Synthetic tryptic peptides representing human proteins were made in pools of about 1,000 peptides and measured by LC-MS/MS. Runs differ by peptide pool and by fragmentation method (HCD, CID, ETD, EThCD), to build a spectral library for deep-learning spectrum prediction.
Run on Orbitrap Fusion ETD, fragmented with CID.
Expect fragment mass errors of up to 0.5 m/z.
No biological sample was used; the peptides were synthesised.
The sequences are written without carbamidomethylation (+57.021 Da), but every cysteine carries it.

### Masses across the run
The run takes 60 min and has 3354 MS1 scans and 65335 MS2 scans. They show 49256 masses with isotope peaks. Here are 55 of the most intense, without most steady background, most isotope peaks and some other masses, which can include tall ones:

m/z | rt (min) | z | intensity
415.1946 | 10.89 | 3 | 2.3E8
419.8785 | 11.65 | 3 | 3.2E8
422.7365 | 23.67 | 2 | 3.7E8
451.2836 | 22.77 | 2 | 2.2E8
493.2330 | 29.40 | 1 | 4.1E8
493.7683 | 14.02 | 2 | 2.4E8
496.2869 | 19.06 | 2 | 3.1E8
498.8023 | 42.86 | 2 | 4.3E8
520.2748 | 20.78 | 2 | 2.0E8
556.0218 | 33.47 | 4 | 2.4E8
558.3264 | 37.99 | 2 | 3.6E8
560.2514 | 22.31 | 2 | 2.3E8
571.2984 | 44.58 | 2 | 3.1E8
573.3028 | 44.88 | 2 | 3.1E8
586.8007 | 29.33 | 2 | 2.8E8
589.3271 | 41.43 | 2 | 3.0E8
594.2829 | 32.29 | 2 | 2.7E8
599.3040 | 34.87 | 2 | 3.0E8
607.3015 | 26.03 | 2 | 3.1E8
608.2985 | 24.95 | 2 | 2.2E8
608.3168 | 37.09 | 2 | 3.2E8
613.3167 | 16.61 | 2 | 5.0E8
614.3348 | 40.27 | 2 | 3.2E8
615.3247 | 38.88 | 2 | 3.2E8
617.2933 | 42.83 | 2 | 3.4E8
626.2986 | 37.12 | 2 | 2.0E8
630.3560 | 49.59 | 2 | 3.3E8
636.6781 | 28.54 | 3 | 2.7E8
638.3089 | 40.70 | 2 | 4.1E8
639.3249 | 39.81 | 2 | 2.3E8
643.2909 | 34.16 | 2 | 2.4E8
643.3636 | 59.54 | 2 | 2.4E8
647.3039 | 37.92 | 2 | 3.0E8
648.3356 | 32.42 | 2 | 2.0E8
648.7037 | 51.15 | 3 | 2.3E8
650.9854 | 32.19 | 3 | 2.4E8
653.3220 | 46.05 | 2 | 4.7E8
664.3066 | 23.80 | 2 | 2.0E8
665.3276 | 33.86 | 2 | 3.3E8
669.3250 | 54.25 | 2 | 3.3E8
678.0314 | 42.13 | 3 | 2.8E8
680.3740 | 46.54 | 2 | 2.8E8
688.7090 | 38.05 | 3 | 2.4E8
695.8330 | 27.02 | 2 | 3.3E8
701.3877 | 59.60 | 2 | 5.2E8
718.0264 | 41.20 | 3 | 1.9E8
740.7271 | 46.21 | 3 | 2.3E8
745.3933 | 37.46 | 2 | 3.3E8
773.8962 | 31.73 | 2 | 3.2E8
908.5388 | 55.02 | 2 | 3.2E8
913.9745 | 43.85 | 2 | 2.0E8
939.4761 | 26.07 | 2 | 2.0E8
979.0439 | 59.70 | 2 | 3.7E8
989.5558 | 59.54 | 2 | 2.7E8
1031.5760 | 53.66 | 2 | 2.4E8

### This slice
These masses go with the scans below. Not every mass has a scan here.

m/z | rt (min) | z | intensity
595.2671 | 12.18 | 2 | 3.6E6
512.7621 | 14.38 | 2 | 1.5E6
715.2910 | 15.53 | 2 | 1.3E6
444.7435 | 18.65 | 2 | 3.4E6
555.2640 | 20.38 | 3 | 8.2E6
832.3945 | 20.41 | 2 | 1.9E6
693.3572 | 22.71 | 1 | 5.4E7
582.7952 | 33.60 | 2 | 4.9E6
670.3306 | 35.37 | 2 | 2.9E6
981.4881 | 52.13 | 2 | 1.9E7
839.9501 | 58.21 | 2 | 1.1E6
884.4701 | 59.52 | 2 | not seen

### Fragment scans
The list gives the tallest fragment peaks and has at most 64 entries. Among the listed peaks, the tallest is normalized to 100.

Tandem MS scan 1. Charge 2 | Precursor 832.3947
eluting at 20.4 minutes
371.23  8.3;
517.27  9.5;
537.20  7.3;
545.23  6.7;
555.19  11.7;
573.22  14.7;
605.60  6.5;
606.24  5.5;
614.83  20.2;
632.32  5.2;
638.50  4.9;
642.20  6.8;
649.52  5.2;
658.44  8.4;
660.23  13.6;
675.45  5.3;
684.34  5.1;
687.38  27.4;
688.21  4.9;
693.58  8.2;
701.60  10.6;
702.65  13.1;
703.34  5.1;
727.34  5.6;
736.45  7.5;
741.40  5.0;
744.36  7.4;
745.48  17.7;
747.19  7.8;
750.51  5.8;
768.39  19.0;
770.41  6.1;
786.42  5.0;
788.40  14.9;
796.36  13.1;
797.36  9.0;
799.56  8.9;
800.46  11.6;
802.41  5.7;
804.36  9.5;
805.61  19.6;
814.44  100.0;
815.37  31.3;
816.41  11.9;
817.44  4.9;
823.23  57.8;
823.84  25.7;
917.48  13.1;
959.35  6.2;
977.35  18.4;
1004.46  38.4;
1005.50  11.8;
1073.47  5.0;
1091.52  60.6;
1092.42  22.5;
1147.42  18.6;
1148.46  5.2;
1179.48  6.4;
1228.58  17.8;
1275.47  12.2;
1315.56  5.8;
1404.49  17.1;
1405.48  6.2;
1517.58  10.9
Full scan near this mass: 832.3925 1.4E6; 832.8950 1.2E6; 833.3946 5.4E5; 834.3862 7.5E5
Ions assigned: 1091.52 y10, 823.23 parent-H2O^2, 1004.46 y9, 687.38 y6, 1092.42 y10+i, 614.83 y11^2, 1147.42 b12, 977.35 b10, 1228.58 y11, 745.48 y14^2, 1404.49 b14, 573.22 b6, 660.23 b7, 917.48 y8, 1275.47 b13, 816.41 y7, 1005.50 y9+i, 555.19 b6-H2O, 1517.58 b15, 517.27 y4, 658.44 y12^2, 371.23 y3-H2O, 747.19 b8, 736.45 y14-H2O^2, 537.20 y10-H2O^2, 642.20 b7-H2O, 545.23 a6, 1405.48 b14+i, 959.35 b10-H2O, 1315.56 y12, 1148.46 b12+i, 632.32 a7, 1073.47 y10-H2O, 817.44 y7+i, 688.21 y6+i
Proposed peptide: SSSSSHSSTEGLQELK (very strong, 99%)

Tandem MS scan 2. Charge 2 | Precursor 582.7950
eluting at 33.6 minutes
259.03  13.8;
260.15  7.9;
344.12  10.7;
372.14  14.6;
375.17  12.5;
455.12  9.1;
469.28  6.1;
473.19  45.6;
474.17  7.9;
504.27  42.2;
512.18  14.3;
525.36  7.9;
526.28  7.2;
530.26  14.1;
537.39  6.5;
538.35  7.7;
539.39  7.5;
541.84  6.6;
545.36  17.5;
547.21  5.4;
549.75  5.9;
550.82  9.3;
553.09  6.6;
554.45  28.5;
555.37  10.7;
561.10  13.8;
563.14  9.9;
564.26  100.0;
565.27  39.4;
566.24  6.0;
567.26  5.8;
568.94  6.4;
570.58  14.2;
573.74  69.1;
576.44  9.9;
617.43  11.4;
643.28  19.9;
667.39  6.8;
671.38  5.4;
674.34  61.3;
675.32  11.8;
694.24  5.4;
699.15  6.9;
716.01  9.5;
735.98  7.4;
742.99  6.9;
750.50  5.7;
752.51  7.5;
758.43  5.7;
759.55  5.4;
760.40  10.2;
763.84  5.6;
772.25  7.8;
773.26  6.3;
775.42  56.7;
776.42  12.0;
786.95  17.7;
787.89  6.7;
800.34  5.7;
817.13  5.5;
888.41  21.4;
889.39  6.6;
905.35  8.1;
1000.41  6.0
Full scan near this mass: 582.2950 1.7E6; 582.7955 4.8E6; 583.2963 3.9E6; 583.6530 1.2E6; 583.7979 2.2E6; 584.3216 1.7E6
Ions assigned: 573.74 parent-H2O^2, 674.34 y6, 775.42 y7, 473.19 b4-H2O, 504.27 y4, 888.41 y8, 643.28 b6-H2O, 372.14 b3-H2O, 530.26 b5-H2O, 259.03 b2-H2O, 375.17 y3, 776.42 y7+i, 675.32 y6+i, 617.43 y5, 905.35 b8, 260.15 y2, 772.25 b7-H2O, 889.39 y8+i, 1000.41 b9-H2O, 758.43 y7-NH3
Proposed peptide: EM(+15.99)ITGLEDLK (very strong, 99%)

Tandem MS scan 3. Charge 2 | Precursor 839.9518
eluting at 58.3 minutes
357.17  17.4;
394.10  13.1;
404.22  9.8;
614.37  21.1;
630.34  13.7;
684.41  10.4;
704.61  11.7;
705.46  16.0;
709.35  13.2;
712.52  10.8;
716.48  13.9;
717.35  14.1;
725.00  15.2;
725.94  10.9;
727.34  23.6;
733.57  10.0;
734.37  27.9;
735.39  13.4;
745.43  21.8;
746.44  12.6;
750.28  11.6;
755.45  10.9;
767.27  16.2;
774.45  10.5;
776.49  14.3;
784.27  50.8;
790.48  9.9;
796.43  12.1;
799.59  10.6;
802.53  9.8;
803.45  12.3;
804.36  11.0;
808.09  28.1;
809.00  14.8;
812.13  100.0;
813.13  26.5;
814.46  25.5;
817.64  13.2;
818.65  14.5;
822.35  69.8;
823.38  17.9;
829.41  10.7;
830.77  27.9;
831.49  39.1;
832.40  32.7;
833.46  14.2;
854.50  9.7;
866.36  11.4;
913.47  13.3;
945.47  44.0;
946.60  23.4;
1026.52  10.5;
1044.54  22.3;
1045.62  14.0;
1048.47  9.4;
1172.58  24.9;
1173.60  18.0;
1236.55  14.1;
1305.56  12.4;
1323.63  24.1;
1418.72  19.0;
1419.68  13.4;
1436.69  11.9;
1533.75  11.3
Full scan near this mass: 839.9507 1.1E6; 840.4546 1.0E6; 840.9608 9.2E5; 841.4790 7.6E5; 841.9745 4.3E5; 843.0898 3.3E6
Ions assigned: 945.47 y9, 832.40 y8, 734.37 b6, 830.77 parent-H2O^2, 1172.58 y11, 727.34 y7-H2O, 946.60 y9+i, 1044.54 y10, 745.43 y7, 1173.60 y11+i, 725.00 y13^2, 833.46 y8+i, 717.35 b6-NH3, 1045.62 y10+i, 630.34 y6, 735.39 b6+i, 394.10 b3, 746.44 y7+i, 829.41 b7-H2O, 1026.52 y10-H2O, 404.22 y4
Proposed peptide: TEYIQVLSDLLEGAK (very strong, 99%)

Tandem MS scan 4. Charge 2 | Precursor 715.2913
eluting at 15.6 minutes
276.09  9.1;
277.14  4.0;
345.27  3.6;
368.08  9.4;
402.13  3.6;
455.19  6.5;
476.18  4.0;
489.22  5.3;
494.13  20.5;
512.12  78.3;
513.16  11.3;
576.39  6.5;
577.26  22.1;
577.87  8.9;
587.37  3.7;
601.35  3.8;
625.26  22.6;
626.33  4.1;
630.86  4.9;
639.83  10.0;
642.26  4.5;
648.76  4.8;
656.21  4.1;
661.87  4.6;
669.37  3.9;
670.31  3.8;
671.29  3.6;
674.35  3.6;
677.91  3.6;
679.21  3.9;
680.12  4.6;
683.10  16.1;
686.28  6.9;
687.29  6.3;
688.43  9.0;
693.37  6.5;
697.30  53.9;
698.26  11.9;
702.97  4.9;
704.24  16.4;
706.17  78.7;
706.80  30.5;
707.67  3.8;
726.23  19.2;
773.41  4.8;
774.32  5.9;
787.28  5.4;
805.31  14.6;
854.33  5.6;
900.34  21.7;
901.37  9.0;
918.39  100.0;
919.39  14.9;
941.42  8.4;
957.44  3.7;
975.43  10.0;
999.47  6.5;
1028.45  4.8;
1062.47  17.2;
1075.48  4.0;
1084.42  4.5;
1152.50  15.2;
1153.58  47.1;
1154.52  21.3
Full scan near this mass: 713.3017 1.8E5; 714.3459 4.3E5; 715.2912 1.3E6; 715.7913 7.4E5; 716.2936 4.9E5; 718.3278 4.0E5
Ions assigned: 918.39 b9, 706.17 parent-H2O^2, 512.12 y5, 625.26 y6, 900.34 b9-H2O, 494.13 y5-H2O, 726.23 y7, 1062.47 b11, 704.24 b7, 919.39 b9+i, 805.31 b8, 513.16 y5+i, 975.43 b10, 368.08 y3, 941.42 y9, 686.28 b7-H2O, 455.19 y4, 854.33 y8, 787.28 b8-H2O, 489.22 b5, 1028.45 y10, 626.33 y6+i, 957.44 b10-H2O, 402.13 b4
Proposed peptide: AQSDSSQTLGSSM(+15.99)D (very strong, 99%)

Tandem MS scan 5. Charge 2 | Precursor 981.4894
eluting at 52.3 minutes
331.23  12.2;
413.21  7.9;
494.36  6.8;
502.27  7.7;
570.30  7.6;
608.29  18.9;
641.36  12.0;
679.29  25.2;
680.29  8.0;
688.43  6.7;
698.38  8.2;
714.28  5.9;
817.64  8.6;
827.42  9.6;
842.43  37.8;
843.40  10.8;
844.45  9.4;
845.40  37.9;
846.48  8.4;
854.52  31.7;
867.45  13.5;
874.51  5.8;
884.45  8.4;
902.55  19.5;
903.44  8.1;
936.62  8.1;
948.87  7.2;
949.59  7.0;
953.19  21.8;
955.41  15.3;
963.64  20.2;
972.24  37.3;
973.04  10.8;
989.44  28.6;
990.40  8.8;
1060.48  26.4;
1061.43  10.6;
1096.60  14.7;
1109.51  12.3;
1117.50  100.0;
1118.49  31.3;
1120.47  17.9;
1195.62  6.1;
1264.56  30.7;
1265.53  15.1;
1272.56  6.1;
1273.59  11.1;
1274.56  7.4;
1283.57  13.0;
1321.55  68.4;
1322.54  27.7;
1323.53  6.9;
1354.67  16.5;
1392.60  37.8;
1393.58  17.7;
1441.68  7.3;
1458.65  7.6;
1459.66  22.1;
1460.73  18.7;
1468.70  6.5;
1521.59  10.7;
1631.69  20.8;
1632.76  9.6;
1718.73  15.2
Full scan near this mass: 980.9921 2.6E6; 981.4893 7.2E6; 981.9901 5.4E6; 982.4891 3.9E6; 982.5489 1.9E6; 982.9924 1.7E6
Ions assigned: 1117.50 y10, 1321.55 y12, 845.40 b8, 842.43 y7, 1392.60 y13, 972.24 parent-H2O^2, 1118.49 y10+i, 1264.56 y11, 989.44 y8, 1322.54 y12+i, 1060.48 y9, 679.29 y6, 1631.69 b15, 902.55 b9, 608.29 y5, 1120.47 b11, 1393.58 y13+i, 1354.67 b13, 955.41 b10-H2O, 1718.73 b16, 1283.57 b12, 331.23 y3, 641.36 b6, 843.40 y7+i, 1521.59 y14, 1061.43 y9+i, 827.42 b8-H2O, 1632.76 b15+i, 990.40 y8+i, 846.48 b8+i, 884.45 b9-H2O, 698.38 b7, 903.44 b9+i, 413.21 a4, 570.30 b5, 494.36 y4, 1468.70 b14, 874.51 a9
Proposed peptide: VLDLEAGFGAFYANYSPK (very strong, 99%)

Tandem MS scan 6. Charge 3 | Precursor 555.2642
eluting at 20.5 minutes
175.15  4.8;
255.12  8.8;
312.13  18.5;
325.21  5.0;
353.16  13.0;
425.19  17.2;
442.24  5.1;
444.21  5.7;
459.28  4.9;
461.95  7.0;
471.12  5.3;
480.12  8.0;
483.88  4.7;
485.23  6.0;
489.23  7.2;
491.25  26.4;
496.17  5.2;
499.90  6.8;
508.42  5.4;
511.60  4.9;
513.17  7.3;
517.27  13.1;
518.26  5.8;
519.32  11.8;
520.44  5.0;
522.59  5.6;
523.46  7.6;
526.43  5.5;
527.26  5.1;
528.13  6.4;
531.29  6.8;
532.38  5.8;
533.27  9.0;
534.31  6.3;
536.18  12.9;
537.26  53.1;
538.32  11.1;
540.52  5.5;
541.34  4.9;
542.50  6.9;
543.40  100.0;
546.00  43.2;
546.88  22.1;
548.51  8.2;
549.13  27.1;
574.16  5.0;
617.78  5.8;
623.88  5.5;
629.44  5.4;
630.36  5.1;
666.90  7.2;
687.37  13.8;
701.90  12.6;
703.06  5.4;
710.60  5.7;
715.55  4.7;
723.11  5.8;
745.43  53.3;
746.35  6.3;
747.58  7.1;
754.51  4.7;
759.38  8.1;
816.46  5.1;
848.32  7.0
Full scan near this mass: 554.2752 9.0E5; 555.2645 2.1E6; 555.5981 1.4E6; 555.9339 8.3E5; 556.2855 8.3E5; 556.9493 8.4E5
The same neutral mass as scan 1, at another charge and at about the same time. Shared peaks include that scan's y4, y6, y7 and y14^2.
Ions assigned: 745.43 y14^2, 537.26 y10-H2O^2, 546.00 y10^2, 687.37 y6, 517.27 y4, 701.90 y13^2, 759.38 b15^2, 489.23 b10^2, 848.32 b9, 518.26 y4+i, 816.46 y7, 459.28 y8^2, 175.15 b2
Proposed peptide: SSSSSHSSTEGLQELK (very strong, 99%)

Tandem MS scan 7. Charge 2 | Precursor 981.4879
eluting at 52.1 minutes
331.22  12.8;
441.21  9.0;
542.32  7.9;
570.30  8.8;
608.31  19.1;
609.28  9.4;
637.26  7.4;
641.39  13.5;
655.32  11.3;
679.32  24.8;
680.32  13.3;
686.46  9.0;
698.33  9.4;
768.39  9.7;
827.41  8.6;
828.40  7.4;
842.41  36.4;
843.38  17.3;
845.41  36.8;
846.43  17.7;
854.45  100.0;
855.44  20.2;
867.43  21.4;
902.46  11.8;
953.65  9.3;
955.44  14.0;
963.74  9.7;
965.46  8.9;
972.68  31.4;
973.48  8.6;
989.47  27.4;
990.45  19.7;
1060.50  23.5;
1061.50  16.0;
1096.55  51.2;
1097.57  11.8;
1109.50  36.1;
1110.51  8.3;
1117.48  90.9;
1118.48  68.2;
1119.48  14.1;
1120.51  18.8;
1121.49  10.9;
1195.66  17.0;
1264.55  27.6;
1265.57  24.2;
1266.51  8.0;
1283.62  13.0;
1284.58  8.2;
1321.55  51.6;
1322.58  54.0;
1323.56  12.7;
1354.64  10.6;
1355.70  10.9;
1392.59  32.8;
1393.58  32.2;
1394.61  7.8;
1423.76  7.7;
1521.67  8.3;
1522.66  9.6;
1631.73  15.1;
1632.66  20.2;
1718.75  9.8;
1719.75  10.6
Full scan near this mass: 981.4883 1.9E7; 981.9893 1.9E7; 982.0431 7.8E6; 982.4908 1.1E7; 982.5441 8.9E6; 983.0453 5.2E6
Same precursor as scan 5 and at about the same time. The peaks in common include that scan's y7, y8, y9, y10, y11, y12, y13 and y14.
Ions assigned: 1117.48 y10, 1118.48 y10+i, 1321.55 y12, 845.41 b8, 842.41 y7, 1392.59 y13, 1393.58 y13+i, 972.68 parent-H2O^2, 1264.55 y11, 989.47 y8, 679.32 y6, 1060.50 y9, 990.45 y8+i, 608.31 y5, 1120.51 b11, 846.43 b8+i, 843.38 y7+i, 1061.50 y9+i, 1631.73 b15, 955.44 b10-H2O, 641.39 b6, 1283.62 b12, 331.22 y3, 902.46 b9, 1355.70 b13+i, 1121.49 b11+i, 1354.64 b13, 1719.75 b16+i, 1718.75 b16, 1522.66 y14+i, 698.33 b7, 609.28 y5+i, 441.21 b4, 570.30 b5, 827.41 b8-H2O, 1521.67 y14, 1284.58 b12+i, 542.32 a5
Proposed peptide: VLDLEAGFGAFYANYSPK (very strong, 99%)

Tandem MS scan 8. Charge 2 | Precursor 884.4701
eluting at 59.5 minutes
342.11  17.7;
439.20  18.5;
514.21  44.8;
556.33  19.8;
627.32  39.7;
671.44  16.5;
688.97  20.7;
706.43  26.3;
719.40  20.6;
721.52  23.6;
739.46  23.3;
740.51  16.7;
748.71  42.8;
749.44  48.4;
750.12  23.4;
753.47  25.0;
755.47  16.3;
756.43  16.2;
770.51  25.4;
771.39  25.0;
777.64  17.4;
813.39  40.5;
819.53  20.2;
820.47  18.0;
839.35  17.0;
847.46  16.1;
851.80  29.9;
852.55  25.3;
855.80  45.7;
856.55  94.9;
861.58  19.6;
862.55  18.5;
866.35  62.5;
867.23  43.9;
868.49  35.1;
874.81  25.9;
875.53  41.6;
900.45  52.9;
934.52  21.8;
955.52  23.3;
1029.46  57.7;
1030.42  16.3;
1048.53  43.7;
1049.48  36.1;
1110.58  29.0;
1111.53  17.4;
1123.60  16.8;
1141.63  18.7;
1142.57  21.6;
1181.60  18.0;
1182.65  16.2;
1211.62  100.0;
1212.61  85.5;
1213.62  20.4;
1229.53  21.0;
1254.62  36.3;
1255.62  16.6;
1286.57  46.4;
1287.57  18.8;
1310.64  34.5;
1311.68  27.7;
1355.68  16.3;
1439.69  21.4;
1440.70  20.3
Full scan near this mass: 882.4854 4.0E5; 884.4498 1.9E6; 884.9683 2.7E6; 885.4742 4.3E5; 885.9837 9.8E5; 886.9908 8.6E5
Ions assigned: 1029.46 y9, 900.45 y8, 1286.57 y12, 514.21 y5, 875.53 parent-H2O^2, 813.39 y7, 627.32 y6, 1254.62 b12, 868.49 b9, 721.52 b8-H2O, 955.52 b10, 739.46 b8, 1142.57 y10, 1229.53 y11, 1287.57 y12+i, 1141.63 b11, 342.11 y3, 1123.60 b11-H2O, 1255.62 b12+i, 1355.68 b13, 1030.42 y9+i
Proposed peptide: ALLALGSLESWITAGEH (very strong, 99%)

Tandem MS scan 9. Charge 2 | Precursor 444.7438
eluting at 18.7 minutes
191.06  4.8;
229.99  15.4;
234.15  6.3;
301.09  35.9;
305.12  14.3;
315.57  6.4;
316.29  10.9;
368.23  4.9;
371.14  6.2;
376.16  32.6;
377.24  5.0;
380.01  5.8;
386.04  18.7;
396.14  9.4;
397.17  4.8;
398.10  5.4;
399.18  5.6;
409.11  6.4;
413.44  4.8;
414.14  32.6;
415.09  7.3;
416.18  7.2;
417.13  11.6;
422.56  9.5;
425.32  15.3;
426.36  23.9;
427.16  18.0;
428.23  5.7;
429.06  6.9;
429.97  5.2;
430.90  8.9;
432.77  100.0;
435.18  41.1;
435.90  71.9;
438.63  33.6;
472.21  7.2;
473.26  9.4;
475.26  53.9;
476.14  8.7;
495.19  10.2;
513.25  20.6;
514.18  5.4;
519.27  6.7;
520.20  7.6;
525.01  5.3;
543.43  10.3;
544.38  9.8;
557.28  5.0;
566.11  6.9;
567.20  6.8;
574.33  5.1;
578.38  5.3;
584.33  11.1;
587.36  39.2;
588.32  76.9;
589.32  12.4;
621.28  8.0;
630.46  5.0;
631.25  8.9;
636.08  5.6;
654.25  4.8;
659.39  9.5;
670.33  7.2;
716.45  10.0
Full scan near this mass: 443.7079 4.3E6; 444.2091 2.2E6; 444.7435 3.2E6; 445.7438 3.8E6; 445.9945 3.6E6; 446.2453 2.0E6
Ions assigned: 588.32 y6, 435.90 parent-H2O^2, 475.26 y5, 301.09 b4, 376.16 y4, 414.14 b5, 513.25 b6, 229.99 b3, 305.12 y3, 589.32 y6+i, 584.33 b7, 495.19 b6-H2O, 716.45 y8, 659.39 y7, 396.14 b5-H2O, 476.14 y5+i, 415.09 b5+i, 514.18 b6+i, 377.24 y4+i
Proposed peptide: DGGALVASAK (very strong, 99%)

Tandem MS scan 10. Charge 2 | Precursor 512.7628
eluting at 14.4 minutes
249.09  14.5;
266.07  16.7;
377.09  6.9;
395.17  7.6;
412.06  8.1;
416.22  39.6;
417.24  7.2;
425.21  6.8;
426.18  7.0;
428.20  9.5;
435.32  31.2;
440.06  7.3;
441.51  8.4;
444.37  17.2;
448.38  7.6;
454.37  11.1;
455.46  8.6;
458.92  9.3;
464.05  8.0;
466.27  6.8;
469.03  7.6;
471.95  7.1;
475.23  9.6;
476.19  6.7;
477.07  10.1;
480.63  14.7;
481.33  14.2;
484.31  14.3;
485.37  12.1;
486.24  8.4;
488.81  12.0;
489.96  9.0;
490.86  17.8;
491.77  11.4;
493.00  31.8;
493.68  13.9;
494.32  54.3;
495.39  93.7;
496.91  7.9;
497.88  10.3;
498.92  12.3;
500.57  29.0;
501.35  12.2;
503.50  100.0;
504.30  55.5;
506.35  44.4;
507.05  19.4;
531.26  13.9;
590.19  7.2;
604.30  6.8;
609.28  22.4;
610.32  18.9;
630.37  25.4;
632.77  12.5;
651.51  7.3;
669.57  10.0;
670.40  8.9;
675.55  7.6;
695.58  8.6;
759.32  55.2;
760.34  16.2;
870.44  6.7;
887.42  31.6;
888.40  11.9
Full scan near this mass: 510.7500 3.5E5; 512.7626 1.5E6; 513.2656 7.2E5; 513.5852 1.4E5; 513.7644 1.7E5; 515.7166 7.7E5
Ions assigned: 503.50 parent-H2O^2, 759.32 y7, 494.32 b4, 416.22 y4, 887.42 y8, 630.37 y6, 609.28 b5, 444.37 y8^2, 266.07 b2, 760.34 y7+i, 249.09 b2-NH3, 531.26 y5, 888.40 y8+i, 395.17 b3, 417.24 y4+i, 377.09 b3-H2O, 466.27 a4, 870.44 y8-NH3
Proposed peptide: HQEVDGALR (very strong, 99%)

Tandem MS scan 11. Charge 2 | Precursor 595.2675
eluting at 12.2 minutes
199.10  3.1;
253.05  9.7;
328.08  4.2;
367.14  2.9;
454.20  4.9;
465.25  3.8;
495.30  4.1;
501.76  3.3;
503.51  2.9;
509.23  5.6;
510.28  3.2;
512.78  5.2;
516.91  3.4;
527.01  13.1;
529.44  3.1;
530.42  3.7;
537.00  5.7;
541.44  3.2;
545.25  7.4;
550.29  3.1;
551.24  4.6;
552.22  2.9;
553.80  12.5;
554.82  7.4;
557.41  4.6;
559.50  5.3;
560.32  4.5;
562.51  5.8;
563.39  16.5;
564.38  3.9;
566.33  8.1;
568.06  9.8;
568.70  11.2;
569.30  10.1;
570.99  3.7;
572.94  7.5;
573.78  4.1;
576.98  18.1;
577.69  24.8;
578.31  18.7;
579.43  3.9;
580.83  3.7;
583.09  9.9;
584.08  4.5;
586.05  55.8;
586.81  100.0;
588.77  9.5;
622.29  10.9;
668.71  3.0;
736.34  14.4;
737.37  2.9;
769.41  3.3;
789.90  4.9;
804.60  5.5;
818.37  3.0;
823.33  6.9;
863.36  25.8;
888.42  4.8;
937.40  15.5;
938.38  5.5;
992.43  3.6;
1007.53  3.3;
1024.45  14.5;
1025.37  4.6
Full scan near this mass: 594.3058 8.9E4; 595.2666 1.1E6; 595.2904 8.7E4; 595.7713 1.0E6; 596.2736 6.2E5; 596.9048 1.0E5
Ions assigned: 586.05 parent-H2O^2, 937.40 b9, 1024.45 b10, 736.34 b7, 622.29 b6, 568.06 y5, 253.05 y2, 823.33 b8, 509.23 b5, 938.38 b9+i, 454.20 y4, 1025.37 b10+i, 818.37 y7, 737.37 b7+i, 367.14 y3
Proposed peptide: LGNSHINSNSM(+15.99) (very strong, 99%)

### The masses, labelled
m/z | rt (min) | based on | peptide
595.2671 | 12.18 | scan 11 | LGNSHINSNSM(+15.99)
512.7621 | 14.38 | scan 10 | HQEVDGALR
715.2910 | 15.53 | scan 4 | AQSDSSQTLGSSM(+15.99)D
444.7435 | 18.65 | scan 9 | DGGALVASAK
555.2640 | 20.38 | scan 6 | SSSSSHSSTEGLQELK
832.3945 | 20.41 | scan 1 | SSSSSHSSTEGLQELK
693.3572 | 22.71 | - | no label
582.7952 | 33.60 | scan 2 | EM(+15.99)ITGLEDLK
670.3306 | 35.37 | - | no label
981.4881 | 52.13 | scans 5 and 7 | VLDLEAGFGAFYANYSPK
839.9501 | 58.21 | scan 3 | TEYIQVLSDLLEGAK
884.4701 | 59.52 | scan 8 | ALLALGSLESWITAGEH